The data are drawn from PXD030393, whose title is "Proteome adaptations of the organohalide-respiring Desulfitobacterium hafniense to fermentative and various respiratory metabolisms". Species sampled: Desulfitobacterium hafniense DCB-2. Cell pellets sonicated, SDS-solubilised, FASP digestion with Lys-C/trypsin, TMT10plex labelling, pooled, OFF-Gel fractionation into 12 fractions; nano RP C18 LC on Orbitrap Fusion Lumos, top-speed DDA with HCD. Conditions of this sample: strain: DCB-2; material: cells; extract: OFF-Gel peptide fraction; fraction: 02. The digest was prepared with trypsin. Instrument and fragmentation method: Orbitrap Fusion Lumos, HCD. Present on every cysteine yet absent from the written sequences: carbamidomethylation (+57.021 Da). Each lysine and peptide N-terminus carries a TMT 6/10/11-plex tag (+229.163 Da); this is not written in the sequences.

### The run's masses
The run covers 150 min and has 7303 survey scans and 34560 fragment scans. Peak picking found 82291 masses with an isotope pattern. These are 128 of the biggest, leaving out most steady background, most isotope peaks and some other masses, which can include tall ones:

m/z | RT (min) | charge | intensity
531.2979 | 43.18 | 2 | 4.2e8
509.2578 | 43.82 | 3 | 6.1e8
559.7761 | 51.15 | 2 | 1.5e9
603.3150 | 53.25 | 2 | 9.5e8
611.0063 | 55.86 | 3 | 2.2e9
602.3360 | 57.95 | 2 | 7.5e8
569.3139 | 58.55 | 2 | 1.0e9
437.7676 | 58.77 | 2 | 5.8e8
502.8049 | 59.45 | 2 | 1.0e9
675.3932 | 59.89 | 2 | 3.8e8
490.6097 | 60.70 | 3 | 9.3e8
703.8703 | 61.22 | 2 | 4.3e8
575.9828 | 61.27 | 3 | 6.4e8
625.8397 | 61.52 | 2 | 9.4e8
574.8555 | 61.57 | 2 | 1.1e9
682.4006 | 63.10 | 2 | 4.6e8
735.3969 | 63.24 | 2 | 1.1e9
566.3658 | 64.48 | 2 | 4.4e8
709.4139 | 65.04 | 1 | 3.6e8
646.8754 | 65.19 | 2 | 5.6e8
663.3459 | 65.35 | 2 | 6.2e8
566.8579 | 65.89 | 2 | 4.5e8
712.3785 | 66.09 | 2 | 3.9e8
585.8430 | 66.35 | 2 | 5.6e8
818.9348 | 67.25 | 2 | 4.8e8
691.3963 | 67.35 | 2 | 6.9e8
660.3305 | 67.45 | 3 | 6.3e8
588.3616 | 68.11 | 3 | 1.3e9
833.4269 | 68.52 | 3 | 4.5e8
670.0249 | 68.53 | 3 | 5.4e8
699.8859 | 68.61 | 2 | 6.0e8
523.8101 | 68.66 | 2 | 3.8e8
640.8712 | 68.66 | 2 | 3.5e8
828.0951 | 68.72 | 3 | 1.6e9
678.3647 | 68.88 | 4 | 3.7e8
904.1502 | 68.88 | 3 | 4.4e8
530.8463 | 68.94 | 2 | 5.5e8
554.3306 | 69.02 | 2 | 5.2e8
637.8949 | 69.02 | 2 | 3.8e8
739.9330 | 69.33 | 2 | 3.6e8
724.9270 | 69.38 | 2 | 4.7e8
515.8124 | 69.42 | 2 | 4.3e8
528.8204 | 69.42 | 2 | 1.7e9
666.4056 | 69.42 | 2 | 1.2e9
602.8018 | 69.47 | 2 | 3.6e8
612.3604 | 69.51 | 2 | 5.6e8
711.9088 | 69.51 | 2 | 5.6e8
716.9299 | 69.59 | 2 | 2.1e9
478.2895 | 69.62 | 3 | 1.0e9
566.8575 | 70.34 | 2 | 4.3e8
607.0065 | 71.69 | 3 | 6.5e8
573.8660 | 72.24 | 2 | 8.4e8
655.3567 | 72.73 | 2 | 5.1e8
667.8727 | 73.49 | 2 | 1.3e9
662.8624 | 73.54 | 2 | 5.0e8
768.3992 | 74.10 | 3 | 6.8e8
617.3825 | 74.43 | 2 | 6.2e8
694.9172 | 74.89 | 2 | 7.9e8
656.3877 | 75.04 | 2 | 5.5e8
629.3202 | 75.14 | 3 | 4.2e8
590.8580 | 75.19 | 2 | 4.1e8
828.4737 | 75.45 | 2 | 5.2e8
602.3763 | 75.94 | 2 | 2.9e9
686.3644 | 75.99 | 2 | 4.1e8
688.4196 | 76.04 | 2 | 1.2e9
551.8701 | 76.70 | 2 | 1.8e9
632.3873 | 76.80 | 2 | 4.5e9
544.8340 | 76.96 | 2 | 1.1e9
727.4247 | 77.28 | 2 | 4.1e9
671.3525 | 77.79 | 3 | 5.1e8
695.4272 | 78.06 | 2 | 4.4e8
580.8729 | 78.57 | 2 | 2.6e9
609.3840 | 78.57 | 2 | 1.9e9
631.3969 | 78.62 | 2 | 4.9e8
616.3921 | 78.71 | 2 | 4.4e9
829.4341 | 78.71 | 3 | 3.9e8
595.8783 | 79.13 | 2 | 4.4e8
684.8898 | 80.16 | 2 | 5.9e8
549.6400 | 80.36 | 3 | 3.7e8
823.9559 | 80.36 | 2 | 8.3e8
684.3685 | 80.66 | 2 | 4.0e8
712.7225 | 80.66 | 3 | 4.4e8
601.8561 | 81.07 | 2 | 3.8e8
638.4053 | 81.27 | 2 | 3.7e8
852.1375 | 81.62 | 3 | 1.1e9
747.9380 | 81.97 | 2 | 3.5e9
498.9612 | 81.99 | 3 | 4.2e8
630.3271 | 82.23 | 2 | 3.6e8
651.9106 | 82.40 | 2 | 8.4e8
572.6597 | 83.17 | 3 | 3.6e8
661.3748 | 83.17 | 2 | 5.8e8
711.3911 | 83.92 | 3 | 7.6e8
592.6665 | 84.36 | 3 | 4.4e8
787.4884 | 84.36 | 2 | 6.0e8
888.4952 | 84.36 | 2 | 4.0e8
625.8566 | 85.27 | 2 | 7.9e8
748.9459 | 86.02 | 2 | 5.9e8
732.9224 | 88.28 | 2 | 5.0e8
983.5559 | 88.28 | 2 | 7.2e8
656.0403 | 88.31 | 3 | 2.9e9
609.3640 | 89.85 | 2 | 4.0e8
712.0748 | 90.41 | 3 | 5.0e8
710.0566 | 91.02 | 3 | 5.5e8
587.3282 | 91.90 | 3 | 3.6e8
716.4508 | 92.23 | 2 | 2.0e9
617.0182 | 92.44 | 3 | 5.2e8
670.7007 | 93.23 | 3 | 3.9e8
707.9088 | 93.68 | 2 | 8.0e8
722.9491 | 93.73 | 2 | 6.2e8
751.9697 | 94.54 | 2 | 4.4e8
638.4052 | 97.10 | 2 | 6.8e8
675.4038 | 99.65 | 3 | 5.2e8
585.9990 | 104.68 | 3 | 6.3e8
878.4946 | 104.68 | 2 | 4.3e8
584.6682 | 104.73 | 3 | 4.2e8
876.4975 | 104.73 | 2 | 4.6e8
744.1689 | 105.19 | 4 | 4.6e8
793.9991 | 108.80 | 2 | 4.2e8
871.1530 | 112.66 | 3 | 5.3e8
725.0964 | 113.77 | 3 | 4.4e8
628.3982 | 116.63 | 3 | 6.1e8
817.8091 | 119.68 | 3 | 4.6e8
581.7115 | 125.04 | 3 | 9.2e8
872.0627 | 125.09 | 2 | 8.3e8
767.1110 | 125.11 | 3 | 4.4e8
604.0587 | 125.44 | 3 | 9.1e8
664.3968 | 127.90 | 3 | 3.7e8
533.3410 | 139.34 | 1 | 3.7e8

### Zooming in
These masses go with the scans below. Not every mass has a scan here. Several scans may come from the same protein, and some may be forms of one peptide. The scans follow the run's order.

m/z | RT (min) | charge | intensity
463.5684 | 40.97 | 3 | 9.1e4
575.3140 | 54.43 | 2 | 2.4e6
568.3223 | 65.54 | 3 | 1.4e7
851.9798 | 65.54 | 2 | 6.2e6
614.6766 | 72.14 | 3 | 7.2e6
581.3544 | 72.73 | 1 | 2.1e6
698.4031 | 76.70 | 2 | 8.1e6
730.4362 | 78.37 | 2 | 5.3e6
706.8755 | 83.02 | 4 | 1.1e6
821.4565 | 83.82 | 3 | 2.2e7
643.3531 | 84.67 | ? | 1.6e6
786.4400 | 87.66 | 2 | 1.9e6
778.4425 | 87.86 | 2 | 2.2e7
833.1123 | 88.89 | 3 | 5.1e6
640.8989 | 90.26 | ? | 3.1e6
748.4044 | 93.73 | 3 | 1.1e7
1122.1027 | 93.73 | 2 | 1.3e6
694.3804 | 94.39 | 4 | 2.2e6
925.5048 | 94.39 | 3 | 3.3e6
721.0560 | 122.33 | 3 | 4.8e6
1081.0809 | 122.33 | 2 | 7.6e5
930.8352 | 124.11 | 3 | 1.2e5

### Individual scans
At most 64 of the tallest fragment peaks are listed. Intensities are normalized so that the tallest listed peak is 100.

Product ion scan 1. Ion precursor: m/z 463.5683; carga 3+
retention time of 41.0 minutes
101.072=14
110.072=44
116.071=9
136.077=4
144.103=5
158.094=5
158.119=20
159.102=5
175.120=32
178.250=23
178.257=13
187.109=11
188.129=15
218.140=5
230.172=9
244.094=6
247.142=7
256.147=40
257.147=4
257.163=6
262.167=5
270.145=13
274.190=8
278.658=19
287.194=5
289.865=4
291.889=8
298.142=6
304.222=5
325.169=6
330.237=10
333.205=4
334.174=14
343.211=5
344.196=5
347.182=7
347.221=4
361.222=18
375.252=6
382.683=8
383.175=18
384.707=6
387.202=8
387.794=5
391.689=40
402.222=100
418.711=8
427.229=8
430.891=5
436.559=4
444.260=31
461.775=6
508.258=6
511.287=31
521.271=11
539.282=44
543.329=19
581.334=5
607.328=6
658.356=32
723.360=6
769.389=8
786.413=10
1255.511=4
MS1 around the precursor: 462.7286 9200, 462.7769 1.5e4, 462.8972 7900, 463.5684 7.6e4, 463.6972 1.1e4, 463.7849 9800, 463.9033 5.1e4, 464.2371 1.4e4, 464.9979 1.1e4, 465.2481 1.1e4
Identified fragments: none made
Rank 1: unknown

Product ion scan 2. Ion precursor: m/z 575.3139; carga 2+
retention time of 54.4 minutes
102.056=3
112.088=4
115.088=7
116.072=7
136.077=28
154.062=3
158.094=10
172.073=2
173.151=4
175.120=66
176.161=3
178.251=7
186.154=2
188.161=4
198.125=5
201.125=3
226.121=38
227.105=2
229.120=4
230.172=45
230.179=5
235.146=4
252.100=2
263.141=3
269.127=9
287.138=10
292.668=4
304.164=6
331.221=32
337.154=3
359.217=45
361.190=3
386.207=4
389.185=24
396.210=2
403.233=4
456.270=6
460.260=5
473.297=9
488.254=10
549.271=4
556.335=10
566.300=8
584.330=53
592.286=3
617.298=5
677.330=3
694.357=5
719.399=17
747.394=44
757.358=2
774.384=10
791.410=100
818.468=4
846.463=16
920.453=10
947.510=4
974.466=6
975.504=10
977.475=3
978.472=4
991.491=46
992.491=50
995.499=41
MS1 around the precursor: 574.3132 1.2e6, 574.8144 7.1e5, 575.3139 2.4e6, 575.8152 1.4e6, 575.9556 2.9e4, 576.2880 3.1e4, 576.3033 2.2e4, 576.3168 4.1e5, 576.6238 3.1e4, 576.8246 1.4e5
Identified fragments: 175.120 is y1 | 304.164 is y2 | 403.233 is y3 | 566.300 is y4 | 694.357 is y5 | 791.410 is y6 | 396.210 is y6++ | 359.217 is b1 | 456.270 is b2 | 584.330 is b3 | 747.394 is b4 | 846.463 is b5 | 975.504 is b6 | 158.094 is y1-NH3 | 287.138 is y2-NH3 | 386.207 is y3-NH3 | 549.271 is y4-NH3 | 677.330 is y5-NH3 | 774.384 is y6-NH3 | 331.221 is a1 | 556.335 is a3 | 719.399 is a4 | 818.468 is a5 | 947.510 is a6 | 198.125 is int. PQ-CO | 201.125 is int. VE-CO | 226.121 is int. PQ | 229.120 is int. VE | 235.146 is int. YV-CO | 263.141 is int. YV | 389.185 is int. PQY | 488.254 is int. PQYV | 617.298 is int. PQYVE | 102.056 is imm(E) | 112.088 is imm(R-NH3) | 136.077 is imm(Y) | 230.172 is tag ion
Rank 1: EPQYVER, 99%

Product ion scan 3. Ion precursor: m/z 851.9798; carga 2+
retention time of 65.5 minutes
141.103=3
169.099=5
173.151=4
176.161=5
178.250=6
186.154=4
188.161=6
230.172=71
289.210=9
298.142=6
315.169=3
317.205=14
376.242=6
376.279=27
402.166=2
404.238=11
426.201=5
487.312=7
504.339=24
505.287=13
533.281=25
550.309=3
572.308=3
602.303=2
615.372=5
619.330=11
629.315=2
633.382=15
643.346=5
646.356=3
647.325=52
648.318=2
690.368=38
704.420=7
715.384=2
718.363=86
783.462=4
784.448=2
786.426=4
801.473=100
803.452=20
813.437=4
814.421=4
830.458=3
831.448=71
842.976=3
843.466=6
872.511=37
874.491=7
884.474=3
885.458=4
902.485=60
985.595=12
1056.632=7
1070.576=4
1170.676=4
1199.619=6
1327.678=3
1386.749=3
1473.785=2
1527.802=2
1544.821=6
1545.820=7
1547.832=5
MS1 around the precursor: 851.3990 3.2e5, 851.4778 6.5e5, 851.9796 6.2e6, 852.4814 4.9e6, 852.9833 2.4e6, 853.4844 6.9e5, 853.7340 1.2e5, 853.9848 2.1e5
Identified fragments: 376.279 is y1 | 504.339 is y2 | 633.382 is y3 | 704.420 is y4 | 801.473 is y5 | 872.511 is y6 | 985.595 is y7 | 1056.632 is y8 | 1170.676 is y9 | 1386.749 is y11 | 317.205 is b1 | 404.238 is b2 | 533.281 is b3 | 647.325 is b4 | 718.363 is b5 | 831.448 is b6 | 902.485 is b7 | 1070.576 is b9 | 1199.619 is b10 | 1327.678 is b11 | 487.312 is y2-NH3 | 615.372 is y3-H2O | 783.462 is y5-H2O | 784.448 is y5-NH3 | 629.315 is b4-H2O | 813.437 is b6-H2O | 814.421 is b6-NH3 | 884.474 is b7-H2O | 885.458 is b7-NH3 | 289.210 is a1 | 376.242 is a2 | 505.287 is a3 | 619.330 is a4 | 690.368 is a5 | 803.452 is a6 | 874.491 is a7 | 842.976 is precursor-H2O++ | 843.466 is precursor-NH3++ | 141.103 is int. AP-CO | 169.099 is int. AP | 298.142 is int. PAE | 402.166 is int. SENA | 426.201 is int. PAEQ | 230.172 is tag ion
Rank 1: SSENALAPAEQK, 99%

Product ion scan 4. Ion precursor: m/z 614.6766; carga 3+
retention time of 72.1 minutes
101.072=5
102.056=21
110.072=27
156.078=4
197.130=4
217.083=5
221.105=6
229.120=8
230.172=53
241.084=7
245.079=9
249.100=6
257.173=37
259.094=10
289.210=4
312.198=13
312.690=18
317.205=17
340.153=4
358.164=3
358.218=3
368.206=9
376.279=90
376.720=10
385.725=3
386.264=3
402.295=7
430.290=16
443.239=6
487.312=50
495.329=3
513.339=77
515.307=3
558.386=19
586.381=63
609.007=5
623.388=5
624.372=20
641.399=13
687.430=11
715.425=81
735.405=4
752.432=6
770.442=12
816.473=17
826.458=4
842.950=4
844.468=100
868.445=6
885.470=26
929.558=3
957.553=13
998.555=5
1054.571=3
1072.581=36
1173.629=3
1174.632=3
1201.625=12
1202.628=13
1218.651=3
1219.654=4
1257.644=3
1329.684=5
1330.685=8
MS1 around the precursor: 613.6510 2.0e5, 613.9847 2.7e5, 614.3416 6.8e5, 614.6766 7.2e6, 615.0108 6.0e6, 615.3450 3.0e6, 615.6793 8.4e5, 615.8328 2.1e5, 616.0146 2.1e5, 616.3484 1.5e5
Identified fragments: 376.279 is y1 | 513.339 is y2 | 257.173 is y2++ | 641.399 is y3 | 770.442 is y4 | 385.725 is y4++ | 885.470 is y5 | 443.239 is y5++ | 998.555 is y6 | 317.205 is b1 | 430.290 is b2 | 487.312 is b3 | 586.381 is b4 | 715.425 is b5 | 844.468 is b6 | 957.553 is b7 | 1072.581 is b8 | 1201.625 is b9 | 1329.684 is b10 | 495.329 is y2-H2O | 623.388 is y3-H2O | 624.372 is y3-NH3 | 312.690 is y3-NH3++ | 752.432 is y4-H2O | 376.720 is y4-H2O++ | 868.445 is y5-NH3 | 826.458 is b6-H2O | 1054.571 is b8-H2O | 289.210 is a1 | 402.295 is a2 | 558.386 is a4 | 687.430 is a5 | 816.473 is a6 | 929.558 is a7 | 1173.629 is a9 | 609.007 is precursor-NH3+++ | 217.083 is int. DE-CO | 229.120 is int. VE | 241.084 is int. EE-H2O | 245.079 is int. DE | 259.094 is int. EE | 340.153 is int. VEE-H2O | 358.164 is int. VEE | 101.072 is imm(Q) | 102.056 is imm(E) | 110.072 is imm(H) | 230.172 is tag ion | 1174.632 is a9 M+1 | 1202.628 is b9 M+1 | 1330.685 is b10 M+1
Rank 1: SIGVEEIDEQHK, 99%

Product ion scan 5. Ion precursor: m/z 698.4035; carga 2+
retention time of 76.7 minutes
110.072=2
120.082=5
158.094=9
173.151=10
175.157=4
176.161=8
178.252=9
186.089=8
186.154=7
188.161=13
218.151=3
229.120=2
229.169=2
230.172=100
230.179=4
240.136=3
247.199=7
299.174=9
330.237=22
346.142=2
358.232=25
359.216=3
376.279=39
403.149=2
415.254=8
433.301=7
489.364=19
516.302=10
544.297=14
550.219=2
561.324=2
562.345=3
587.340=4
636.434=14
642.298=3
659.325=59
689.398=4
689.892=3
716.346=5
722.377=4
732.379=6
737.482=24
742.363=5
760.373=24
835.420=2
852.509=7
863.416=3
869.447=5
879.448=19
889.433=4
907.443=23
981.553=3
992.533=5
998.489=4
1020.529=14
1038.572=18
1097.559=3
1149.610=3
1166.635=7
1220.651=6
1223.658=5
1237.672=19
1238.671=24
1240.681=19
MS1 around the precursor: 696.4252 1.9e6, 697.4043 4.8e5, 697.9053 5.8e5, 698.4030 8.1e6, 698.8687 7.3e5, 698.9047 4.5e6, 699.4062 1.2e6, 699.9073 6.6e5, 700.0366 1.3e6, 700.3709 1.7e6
Identified fragments: 376.279 is y1 | 489.364 is y2 | 636.434 is y3 | 737.482 is y4 | 852.509 is y5 | 981.553 is y6 | 1038.572 is y7 | 358.232 is b1 | 415.254 is b2 | 544.297 is b3 | 659.325 is b4 | 760.373 is b5 | 907.443 is b6 | 1020.529 is b7 | 642.298 is b4-NH3 | 742.363 is b5-H2O | 889.433 is b6-H2O | 330.237 is a1 | 516.302 is a3 | 732.379 is a5 | 879.448 is a6 | 992.533 is a7 | 689.398 is precursor-H2O++ | 689.892 is precursor-NH3++ | 403.149 is int. GEDT | 120.082 is imm(F) | 230.172 is tag ion
Rank 1: QGEDTFLK, 99%

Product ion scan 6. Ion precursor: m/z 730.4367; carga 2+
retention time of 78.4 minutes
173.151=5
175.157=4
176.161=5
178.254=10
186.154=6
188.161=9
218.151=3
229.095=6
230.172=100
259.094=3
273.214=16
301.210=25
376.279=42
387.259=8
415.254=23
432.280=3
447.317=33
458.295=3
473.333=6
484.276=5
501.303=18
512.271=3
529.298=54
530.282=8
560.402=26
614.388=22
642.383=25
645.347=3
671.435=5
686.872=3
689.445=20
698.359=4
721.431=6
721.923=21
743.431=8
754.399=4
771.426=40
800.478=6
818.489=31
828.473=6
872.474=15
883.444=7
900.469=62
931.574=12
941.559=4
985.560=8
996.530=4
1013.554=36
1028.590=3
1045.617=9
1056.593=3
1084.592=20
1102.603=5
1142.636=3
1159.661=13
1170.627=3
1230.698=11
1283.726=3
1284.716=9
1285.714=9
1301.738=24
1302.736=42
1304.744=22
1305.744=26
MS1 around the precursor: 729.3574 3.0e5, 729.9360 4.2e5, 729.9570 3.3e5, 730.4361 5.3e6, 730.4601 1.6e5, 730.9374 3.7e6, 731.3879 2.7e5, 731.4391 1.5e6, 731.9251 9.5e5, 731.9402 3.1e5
Identified fragments: 376.279 is y1 | 447.317 is y2 | 560.402 is y3 | 689.445 is y4 | 818.489 is y5 | 931.574 is y6 | 1045.617 is y7 | 1159.661 is y8 | 301.210 is b1 | 415.254 is b2 | 529.298 is b3 | 642.383 is b4 | 771.426 is b5 | 900.469 is b6 | 1013.554 is b7 | 1084.592 is b8 | 671.435 is y4-H2O | 800.478 is y5-H2O | 1028.590 is y7-NH3 | 1142.636 is y8-NH3 | 512.271 is b3-NH3 | 754.399 is b5-NH3 | 883.444 is b6-NH3 | 996.530 is b7-NH3 | 273.214 is a1 | 387.259 is a2 | 501.303 is a3 | 614.388 is a4 | 743.431 is a5 | 872.474 is a6 | 985.560 is a7 | 1056.593 is a8 | 721.431 is precursor-H2O++ | 721.923 is precursor-NH3++ | 229.095 is int. NN | 259.094 is int. EE | 230.172 is tag ion
Rank 1: ANNIEELAK, 99%

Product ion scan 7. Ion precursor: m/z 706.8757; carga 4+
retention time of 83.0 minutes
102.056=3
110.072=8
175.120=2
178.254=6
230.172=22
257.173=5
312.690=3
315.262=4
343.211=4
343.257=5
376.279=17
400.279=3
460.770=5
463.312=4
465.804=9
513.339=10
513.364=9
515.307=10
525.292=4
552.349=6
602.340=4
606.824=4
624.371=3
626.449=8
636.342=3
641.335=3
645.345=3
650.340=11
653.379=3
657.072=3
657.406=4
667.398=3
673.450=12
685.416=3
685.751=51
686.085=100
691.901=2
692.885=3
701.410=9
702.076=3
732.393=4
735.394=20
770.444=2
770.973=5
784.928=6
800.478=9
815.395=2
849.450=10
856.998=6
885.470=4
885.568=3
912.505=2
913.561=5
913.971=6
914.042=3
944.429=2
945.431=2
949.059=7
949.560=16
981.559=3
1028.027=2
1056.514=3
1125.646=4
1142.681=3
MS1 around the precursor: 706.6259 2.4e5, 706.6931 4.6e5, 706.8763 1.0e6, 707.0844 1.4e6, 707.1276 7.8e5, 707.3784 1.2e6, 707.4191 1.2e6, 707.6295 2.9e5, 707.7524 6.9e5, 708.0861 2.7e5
Relative to scan 4, this peptide measures about 982.47 Da heavier. The peaks in common include that scan's y1, y2, y2++, y4 and y5.
Identified fragments: 376.279 is y1 | 513.339 is y2 | 257.173 is y2++ | 770.444 is y4 | 885.470 is y5 | 460.770 is b3++ | 525.292 is b4++ | 606.824 is b5++ | 650.340 is b6++ | 735.394 is b8++ | 784.928 is b9++ | 849.450 is b10++ | 913.971 is b11++ | 1028.027 is b13++ | 624.371 is y3-NH3 | 312.690 is y3-NH3++ | 641.335 is b6-H2O++ | 602.340 is int. KDE | 102.056 is imm(E) | 110.072 is imm(H) | 230.172 is tag ion
Rank 1: W[Dioxidation]KDEYSIGVEEIDEQHK, 90%

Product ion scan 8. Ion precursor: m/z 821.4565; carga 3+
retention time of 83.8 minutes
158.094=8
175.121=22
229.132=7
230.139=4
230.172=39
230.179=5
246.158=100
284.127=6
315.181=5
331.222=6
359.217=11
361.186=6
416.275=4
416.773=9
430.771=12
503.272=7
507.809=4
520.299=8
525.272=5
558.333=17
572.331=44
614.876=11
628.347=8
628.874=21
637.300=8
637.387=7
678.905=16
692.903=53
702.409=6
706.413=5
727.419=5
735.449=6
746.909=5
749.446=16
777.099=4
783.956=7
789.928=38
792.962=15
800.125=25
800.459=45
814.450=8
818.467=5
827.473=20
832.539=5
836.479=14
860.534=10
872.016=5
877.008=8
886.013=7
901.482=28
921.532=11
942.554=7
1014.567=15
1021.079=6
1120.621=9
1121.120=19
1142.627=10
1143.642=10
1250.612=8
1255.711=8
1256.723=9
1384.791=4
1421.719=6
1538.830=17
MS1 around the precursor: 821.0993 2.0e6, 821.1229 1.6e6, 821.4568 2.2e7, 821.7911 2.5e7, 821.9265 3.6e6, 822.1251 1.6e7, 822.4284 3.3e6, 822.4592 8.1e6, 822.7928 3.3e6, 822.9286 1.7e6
Identified fragments: 175.121 is y1 | 246.158 is y2 | 361.186 is y3 | 359.217 is b1 | 503.272 is b3 | 860.534 is b4 | 430.771 is b4++ | 507.809 is b6++ | 572.331 is b7++ | 628.874 is b8++ | 1384.791 is b9 | 692.903 is b9++ | 749.446 is b10++ | 792.962 is b11++ | 836.479 is b12++ | 886.013 is b13++ | 921.532 is b14++ | 158.094 is y1-NH3 | 229.132 is y2-NH3 | 628.347 is y6-CH4SO | 727.419 is y7-CH4SO | 814.450 is y8-CH4SO | 901.482 is y9-CH4SO | 1014.567 is y10-CH4SO | 1142.627 is y11-CH4SO | 1255.711 is y12-CH4SO | 1538.830 is y15-CH4SO | 783.956 is b11-H2O++ | 827.473 is b12-H2O++ | 877.008 is b13-H2O++ | 331.222 is a1 | 832.539 is a4 | 800.125 is precursor-CH4SO+++ | 284.127 is int. PGE | 525.272 is int. PGELQ | 230.172 is tag ion | 800.459 is precursor-CH4SO+++ M+1 | 1256.723 is y12-CH4SO M+1
Rank 1: EGSKPGELQISSVALM[Oxidation]DAR, 99%

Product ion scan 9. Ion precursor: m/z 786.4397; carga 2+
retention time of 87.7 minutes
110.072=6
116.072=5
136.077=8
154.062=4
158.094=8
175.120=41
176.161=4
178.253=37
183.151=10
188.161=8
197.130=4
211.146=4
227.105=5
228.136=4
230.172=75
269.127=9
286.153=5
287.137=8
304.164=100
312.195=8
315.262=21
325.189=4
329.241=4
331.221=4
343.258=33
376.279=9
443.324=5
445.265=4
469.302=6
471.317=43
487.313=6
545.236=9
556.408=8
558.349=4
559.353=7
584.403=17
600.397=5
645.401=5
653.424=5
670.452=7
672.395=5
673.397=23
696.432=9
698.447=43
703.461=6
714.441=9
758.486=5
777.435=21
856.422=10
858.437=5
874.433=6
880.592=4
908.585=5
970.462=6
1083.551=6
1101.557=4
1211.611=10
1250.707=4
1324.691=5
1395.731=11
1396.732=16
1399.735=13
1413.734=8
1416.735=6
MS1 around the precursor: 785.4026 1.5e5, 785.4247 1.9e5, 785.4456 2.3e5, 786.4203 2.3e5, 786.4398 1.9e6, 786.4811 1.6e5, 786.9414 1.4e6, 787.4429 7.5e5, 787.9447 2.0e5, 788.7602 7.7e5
Identified fragments: 175.120 is y1 | 304.164 is y2 | 874.433 is y7 | 1101.557 is y9 | 343.258 is b1 | 471.317 is b2 | 584.403 is b3 | 698.447 is b4 | 158.094 is y1-NH3 | 286.153 is y2-H2O | 287.137 is y2-NH3 | 856.422 is y7-H2O | 970.462 is y8-H2O | 1083.551 is y9-H2O | 1211.611 is y10-H2O | 1250.707 is b9-H2O | 315.262 is a1 | 443.324 is a2 | 556.408 is a3 | 670.452 is a4 | 777.435 is precursor-H2O++ | 228.136 is int. LN | 230.172 is tag ion
Rank 1: LQLNP[Oxidation]LTQDER, 30% / other, 70%

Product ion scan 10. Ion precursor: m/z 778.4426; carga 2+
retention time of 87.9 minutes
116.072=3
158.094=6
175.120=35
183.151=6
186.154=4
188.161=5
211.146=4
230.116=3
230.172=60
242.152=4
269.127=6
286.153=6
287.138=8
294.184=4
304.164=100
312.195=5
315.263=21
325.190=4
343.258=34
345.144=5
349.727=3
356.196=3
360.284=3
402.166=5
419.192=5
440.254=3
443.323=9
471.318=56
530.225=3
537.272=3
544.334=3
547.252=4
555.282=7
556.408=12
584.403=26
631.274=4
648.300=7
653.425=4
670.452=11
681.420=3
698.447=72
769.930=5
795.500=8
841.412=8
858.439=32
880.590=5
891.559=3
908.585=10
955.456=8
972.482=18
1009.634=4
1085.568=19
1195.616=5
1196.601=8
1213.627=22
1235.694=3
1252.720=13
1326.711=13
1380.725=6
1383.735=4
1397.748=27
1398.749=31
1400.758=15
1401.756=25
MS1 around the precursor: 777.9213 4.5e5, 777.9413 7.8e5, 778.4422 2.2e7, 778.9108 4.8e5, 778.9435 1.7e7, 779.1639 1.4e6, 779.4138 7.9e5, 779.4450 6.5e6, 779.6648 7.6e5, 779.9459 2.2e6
Identified fragments: 175.120 is y1 | 304.164 is y2 | 419.192 is y3 | 547.252 is y4 | 648.300 is y5 | 858.439 is y7 | 972.482 is y8 | 1085.568 is y9 | 1213.627 is y10 | 343.258 is b1 | 471.318 is b2 | 584.403 is b3 | 698.447 is b4 | 795.500 is b5 | 908.585 is b6 | 1009.634 is b7 | 1252.720 is b9 | 158.094 is y1-NH3 | 286.153 is y2-H2O | 287.138 is y2-NH3 | 402.166 is y3-NH3 | 530.225 is y4-NH3 | 631.274 is y5-NH3 | 841.412 is y7-NH3 | 955.456 is y8-NH3 | 1195.616 is y10-H2O | 1196.601 is y10-NH3 | 681.420 is b4-NH3 | 891.559 is b6-NH3 | 1235.694 is b9-NH3 | 315.263 is a1 | 443.323 is a2 | 556.408 is a3 | 670.452 is a4 | 880.590 is a6 | 769.930 is precursor-NH3++ | 183.151 is int. PL-CO | 211.146 is int. PL | 230.116 is int. TQ | 242.152 is int. QL | 294.184 is int. PLT-H2O | 312.195 is int. PLT | 325.190 is int. LNP | 345.144 is int. TQD | 356.196 is int. QLN | 440.254 is int. PLTQ | 555.282 is int. PLTQD | 230.172 is tag ion
Rank 1: LQLNPLTQDER, 99%

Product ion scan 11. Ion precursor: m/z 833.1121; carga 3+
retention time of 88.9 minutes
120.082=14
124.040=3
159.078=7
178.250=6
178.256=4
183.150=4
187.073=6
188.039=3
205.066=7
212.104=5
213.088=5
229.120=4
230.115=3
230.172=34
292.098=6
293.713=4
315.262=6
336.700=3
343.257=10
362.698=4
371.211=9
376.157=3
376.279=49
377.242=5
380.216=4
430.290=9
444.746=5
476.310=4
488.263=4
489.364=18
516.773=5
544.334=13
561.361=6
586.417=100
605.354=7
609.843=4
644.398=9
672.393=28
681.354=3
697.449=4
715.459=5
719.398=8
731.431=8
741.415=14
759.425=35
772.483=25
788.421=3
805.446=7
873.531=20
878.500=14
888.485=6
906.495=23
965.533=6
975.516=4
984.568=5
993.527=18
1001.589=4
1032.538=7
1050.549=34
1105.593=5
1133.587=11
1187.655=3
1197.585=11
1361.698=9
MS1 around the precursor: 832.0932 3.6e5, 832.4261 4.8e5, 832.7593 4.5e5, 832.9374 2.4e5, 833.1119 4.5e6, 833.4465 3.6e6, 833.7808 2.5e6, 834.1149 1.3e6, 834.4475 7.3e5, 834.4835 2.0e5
Identified fragments: 376.279 is y1 | 489.364 is y2 | 586.417 is y3 | 293.713 is y3++ | 715.459 is y4 | 772.483 is y5 | 873.531 is y6 | 1001.589 is y7 | 1187.655 is y9 | 343.257 is b1 | 430.290 is b2 | 544.334 is b3 | 672.393 is b4 | 759.425 is b5 | 906.495 is b6 | 993.527 is b7 | 1050.549 is b8 | 1197.585 is b9 | 697.449 is y4-H2O | 984.568 is y7-NH3 | 741.415 is b5-H2O | 888.485 is b6-H2O | 975.516 is b7-H2O | 1032.538 is b8-H2O | 1133.587 is b9-CH4SO | 1361.698 is b11-CH4SO | 315.262 is a1 | 644.398 is a4 | 731.431 is a5 | 878.500 is a6 | 965.533 is a7 | 159.078 is int. TG | 187.073 is int. DA | 205.066 is int. GM[Oxidation] | 212.104 is int. QT-H2O | 229.120 is int. ID | 230.115 is int. QT | 292.098 is int. SGM[Oxidation] | 376.157 is int. M[Oxidation]ID | 120.082 is imm(F) | 230.172 is tag ion
Rank 1: LSNQSFSGM[Oxidation]IDAQTGEPLK, 99%

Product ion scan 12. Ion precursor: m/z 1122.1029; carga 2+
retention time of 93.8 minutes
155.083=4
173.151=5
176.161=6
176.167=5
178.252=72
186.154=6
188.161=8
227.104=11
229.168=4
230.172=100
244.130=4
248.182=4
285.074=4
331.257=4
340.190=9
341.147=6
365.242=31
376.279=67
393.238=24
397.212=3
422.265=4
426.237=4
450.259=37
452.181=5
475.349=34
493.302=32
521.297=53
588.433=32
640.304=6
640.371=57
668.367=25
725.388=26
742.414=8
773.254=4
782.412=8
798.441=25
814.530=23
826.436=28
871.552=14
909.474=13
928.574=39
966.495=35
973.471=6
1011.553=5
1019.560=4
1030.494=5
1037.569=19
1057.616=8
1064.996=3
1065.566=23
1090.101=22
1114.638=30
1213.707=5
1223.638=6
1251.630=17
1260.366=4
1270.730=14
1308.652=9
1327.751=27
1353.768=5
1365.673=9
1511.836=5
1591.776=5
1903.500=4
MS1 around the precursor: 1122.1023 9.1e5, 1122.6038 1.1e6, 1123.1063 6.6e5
Identified fragments: 376.279 is y1 | 475.349 is y2 | 588.433 is y3 | 814.530 is y5 | 871.552 is y6 | 928.574 is y7 | 1057.616 is y8 | 1114.638 is y9 | 1213.707 is y10 | 1270.730 is y11 | 393.238 is b1 | 450.259 is b2 | 521.297 is b3 | 668.367 is b4 | 725.388 is b5 | 826.436 is b6 | 973.471 is b7 | 1030.494 is b8 | 1353.768 is y12-CH4SO | 1511.836 is y14-CH4SO | 909.474 is b7-CH4SO | 966.495 is b8-CH4SO | 1065.566 is b9-CH4SO | 1251.630 is b11-CH4SO | 1308.652 is b12-CH4SO | 1365.673 is b13-CH4SO | 1591.776 is b15-CH4SO | 365.242 is a1 | 422.265 is a2 | 493.302 is a3 | 640.371 is a4 | 798.441 is a6 | 1090.101 is precursor-CH4SO++ | 155.083 is int. GP | 227.104 is int. PE | 340.190 is int. PEL | 341.147 is int. EGGP | 397.212 is int. GPEL | 230.172 is tag ion
Rank 1: YGAFGTM[Oxidation]GVGEGGPELVK, 99%

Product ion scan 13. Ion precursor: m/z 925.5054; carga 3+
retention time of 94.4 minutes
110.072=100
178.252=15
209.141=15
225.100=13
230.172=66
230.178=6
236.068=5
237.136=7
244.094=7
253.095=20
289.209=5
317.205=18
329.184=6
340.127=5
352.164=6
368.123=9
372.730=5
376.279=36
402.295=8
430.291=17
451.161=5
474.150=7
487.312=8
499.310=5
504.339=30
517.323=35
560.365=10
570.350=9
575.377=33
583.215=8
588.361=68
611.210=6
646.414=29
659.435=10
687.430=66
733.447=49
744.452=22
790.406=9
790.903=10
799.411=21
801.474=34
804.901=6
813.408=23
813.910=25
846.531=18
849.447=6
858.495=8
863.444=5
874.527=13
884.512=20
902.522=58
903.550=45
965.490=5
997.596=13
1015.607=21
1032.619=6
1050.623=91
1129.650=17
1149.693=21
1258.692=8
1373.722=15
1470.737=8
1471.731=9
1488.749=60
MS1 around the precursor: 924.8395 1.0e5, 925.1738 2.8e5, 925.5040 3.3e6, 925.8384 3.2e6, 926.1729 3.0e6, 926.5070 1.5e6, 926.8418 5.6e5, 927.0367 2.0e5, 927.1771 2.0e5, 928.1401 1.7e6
Identified fragments: 376.279 is y1 | 504.339 is y2 | 575.377 is y3 | 646.414 is y4 | 733.447 is y5 | 846.531 is y6 | 903.550 is y7 | 1050.623 is y8 | 1149.693 is y9 | 317.205 is b1 | 430.291 is b2 | 517.323 is b3 | 588.361 is b4 | 687.430 is b5 | 744.452 is b6 | 801.474 is b7 | 902.522 is b8 | 1015.607 is b9 | 1129.650 is b10 | 1258.692 is b11 | 1373.722 is b12 | 1488.749 is b13 | 813.408 is b14++ | 487.312 is y2-NH3 | 1032.619 is y8-H2O | 499.310 is b3-H2O | 570.350 is b4-H2O | 884.512 is b8-H2O | 997.596 is b9-H2O | 1470.737 is b13-H2O | 1471.731 is b13-NH3 | 804.901 is b14-NH3++ | 289.209 is a1 | 402.295 is a2 | 560.365 is a4 | 659.435 is a5 | 874.527 is a8 | 209.141 is int. HV-CO | 225.100 is int. DH-CO | 237.136 is int. HV | 244.094 is int. NE | 253.095 is int. DH | 329.184 is int. TIN | 352.164 is int. DHV | 368.123 is int. DDH | 474.150 is int. NEDD | 110.072 is imm(H) | 230.172 is tag ion | 813.910 is b14++ M+1
Rank 1: SLSAVGGTINEDDHVFGLSAAQK, 99%

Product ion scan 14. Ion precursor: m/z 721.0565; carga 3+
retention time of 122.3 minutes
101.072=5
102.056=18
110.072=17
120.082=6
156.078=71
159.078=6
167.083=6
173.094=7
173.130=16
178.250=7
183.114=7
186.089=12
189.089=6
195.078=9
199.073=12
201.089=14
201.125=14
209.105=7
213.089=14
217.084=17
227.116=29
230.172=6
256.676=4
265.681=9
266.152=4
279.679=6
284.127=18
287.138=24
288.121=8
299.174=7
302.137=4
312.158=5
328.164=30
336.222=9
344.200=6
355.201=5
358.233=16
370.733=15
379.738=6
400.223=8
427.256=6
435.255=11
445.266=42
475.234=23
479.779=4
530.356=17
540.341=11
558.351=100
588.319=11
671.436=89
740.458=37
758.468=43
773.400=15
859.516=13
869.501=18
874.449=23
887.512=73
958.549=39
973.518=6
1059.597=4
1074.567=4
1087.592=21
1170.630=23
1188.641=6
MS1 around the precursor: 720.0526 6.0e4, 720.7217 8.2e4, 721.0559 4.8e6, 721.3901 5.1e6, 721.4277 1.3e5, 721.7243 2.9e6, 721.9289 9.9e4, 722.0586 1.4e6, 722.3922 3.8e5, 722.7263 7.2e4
Identified fragments: 156.078 is y1 | 227.116 is y2 | 328.164 is y3 | 475.234 is y4 | 588.319 is y5 | 773.400 is y7 | 874.449 is y8 | 973.518 is y9 | 1074.567 is y10 | 358.233 is b1 | 445.266 is b2 | 558.351 is b3 | 671.436 is b4 | 758.468 is b5 | 887.512 is b6 | 958.549 is b7 | 1087.592 is b8 | 1188.641 is b9 | 209.105 is y2-H2O | 427.256 is b2-H2O | 540.341 is b3-H2O | 740.458 is b5-H2O | 869.501 is b6-H2O | 1170.630 is b9-H2O | 530.356 is a3 | 859.516 is a6 | 1059.597 is a8 | 159.078 is int. TG | 173.094 is int. TA | 173.130 is int. SI-CO | 183.114 is int. SI-H2O | 186.089 is int. GQ | 189.089 is int. SE-CO | 199.073 is int. SE-H2O | 201.089 is int. EA | 201.125 is int. SI | 217.084 is int. SE | 284.127 is int. AET-H2O | 287.138 is int. TGQ | 288.121 is int. SEA | 299.174 is int. GQL | 302.137 is int. AET | 400.223 is int. TGQL | 101.072 is imm(Q) | 102.056 is imm(E) | 110.072 is imm(H) | 120.082 is imm(F) | 230.172 is tag ion
Rank 1: QSIISEAETVTGQLFTAH, 99%

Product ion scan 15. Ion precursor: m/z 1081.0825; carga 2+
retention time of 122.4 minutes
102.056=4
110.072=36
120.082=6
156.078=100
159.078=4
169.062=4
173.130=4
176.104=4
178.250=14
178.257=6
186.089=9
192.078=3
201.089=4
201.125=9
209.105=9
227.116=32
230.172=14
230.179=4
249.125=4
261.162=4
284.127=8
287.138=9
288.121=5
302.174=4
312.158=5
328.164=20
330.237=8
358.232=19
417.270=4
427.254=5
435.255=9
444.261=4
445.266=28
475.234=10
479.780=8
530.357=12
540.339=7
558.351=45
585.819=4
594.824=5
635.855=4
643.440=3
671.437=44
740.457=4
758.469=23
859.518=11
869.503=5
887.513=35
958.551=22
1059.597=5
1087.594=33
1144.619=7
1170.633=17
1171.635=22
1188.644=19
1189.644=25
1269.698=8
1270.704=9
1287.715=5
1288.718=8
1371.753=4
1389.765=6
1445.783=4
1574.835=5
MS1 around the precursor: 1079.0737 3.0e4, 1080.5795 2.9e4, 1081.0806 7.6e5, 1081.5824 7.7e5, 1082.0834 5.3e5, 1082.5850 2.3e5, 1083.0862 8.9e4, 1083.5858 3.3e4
Same neutral mass as scan 14, at another charge and at about the same time. Recurring here: scan 14's b6, b7, b8, b9, y1, y2, y3 and y4.
Identified fragments: 156.078 is y1 | 227.116 is y2 | 328.164 is y3 | 475.234 is y4 | 358.232 is b1 | 445.266 is b2 | 558.351 is b3 | 671.437 is b4 | 758.469 is b5 | 887.513 is b6 | 958.551 is b7 | 1087.594 is b8 | 1188.644 is b9 | 1287.715 is b10 | 1445.783 is b12 | 209.105 is y2-H2O | 427.254 is b2-H2O | 540.339 is b3-H2O | 740.457 is b5-H2O | 869.503 is b6-H2O | 1170.633 is b9-H2O | 1269.698 is b10-H2O | 330.237 is a1 | 417.270 is a2 | 530.357 is a3 | 643.440 is a4 | 859.518 is a6 | 1059.597 is a8 | 159.078 is int. TG | 173.130 is int. SI-CO | 186.089 is int. GQ | 201.089 is int. EA | 201.125 is int. SI | 249.125 is int. FT | 261.162 is int. LF | 287.138 is int. TGQ | 288.121 is int. SEA | 302.174 is int. TVT | 102.056 is imm(E) | 110.072 is imm(H) | 120.082 is imm(F) | 230.172 is tag ion | 1171.635 is b9-H2O M+1 | 1189.644 is b9 M+1 | 1270.704 is b10-H2O M+1
Rank 1: QSIISEAETVTGQLFTAH, 99%

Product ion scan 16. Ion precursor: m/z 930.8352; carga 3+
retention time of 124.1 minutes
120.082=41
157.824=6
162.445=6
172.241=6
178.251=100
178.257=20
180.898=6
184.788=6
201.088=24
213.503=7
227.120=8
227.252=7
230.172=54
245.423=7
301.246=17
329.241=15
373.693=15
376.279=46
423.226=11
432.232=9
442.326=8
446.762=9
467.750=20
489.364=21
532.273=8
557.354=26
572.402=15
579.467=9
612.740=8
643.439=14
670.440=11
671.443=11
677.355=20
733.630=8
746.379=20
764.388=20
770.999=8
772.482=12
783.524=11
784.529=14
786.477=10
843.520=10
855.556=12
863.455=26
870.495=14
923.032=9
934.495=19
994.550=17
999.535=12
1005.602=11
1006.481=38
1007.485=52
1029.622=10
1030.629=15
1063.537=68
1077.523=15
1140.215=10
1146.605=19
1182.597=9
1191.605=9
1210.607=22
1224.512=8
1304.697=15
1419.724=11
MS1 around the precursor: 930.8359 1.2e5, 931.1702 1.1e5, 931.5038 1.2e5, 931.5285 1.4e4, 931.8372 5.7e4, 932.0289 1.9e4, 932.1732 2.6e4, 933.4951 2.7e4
Identified fragments: 376.279 is y1 | 489.364 is y2 | 994.550 is y7 | 677.355 is b4 | 764.388 is b5 | 863.455 is b6 | 934.495 is b7 | 1063.537 is b8 | 1210.607 is b9 | 572.402 is y3-CH4SO | 643.439 is y4-CH4SO | 772.482 is y5-CH4SO | 843.520 is y6-CH4SO | 1029.622 is y8-CH4SO | 746.379 is b5-H2O | 870.495 is b7-CH4SO | 999.535 is b8-CH4SO | 1146.605 is b9-CH4SO | 120.082 is imm(F) | 230.172 is tag ion
Rank 1: AQTM[Oxidation]SVAEFISSSLVSAEAM[Oxidation]IK, 90%

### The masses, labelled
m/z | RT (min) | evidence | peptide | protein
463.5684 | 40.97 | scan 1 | not assigned | -
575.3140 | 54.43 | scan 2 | EPQYVER | Aconitate hydratase domain protein (B8FZW9)
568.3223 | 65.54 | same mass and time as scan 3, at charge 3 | SSENALAPAEQK | Propeptide PepSY amd peptidase M4 (B8G254)
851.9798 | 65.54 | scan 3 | SSENALAPAEQK | Propeptide PepSY amd peptidase M4 (B8G254)
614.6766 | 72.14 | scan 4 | SIGVEEIDEQHK | Hemerythrin-like metal-binding protein (B8FZG8)
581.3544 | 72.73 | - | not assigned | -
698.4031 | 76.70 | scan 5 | QGEDTFLK | Propeptide PepSY amd peptidase M4 (B8G254)
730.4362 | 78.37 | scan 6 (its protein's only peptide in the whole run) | ANNIEELAK | Succinate dehydrogenase (B8FWV1) (rests on one peptide)
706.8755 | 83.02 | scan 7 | W[Dioxidation]KDEYSIGVEEIDEQHK | Hemerythrin-like metal-binding protein (B8FZG8)
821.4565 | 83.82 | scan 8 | EGSKPGELQISSVALM[Oxidation]DAR | Aconitate hydratase domain protein (B8FZW9)
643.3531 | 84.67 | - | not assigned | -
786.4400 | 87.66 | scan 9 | LQLNP[Oxidation]LTQDER (only a guess) | Aconitate hydratase domain protein (B8FZW9), if the peptide is right
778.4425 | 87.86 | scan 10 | LQLNPLTQDER | Aconitate hydratase domain protein (B8FZW9)
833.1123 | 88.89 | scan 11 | LSNQSFSGM[Oxidation]IDAQTGEPLK | Propeptide PepSY amd peptidase M4 (B8G254)
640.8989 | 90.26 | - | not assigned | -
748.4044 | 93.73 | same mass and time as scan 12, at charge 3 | YGAFGTM[Oxidation]GVGEGGPELVK | Aconitate hydratase domain protein (B8FZW9)
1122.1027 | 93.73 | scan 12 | YGAFGTM[Oxidation]GVGEGGPELVK | Aconitate hydratase domain protein (B8FZW9)
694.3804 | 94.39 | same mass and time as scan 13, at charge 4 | SLSAVGGTINEDDHVFGLSAAQK | Aconitate hydratase domain protein (B8FZW9)
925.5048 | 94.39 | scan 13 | SLSAVGGTINEDDHVFGLSAAQK | Aconitate hydratase domain protein (B8FZW9)
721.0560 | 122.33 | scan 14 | QSIISEAETVTGQLFTAH | Aconitate hydratase domain protein (B8FZW9)
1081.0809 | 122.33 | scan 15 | QSIISEAETVTGQLFTAH | Aconitate hydratase domain protein (B8FZW9)
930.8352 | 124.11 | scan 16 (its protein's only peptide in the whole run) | AQTM[Oxidation]SVAEFISSSLVSAEAM[Oxidation]IK | Uroporphyrinogen decarboxylase (URO-D) (B8FV87) (rests on one peptide)

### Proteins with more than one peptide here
- Scans 2, 8, 10, 12, 13, 14 and 15: 6 peptides of Aconitate hydratase domain protein (Dhaf_1133, B8FZW9). These scans cover residues 113-135, 172-189, 468-486, 599-605, 734-751 and 758-768 of its 783 residues. Scan 9 may belong here too.
- Scans 3, 5 and 11: 3 peptides of Propeptide PepSY amd peptidase M4 (Dhaf_1316, B8G254). These scans cover residues 269-287, 312-323 and 510-517 of its 742 residues.
- Scans 4 and 7: 2 peptides of Hemerythrin-like metal-binding protein (Dhaf_0183, B8FZG8). These scans cover residues 4-20 of its 135 residues.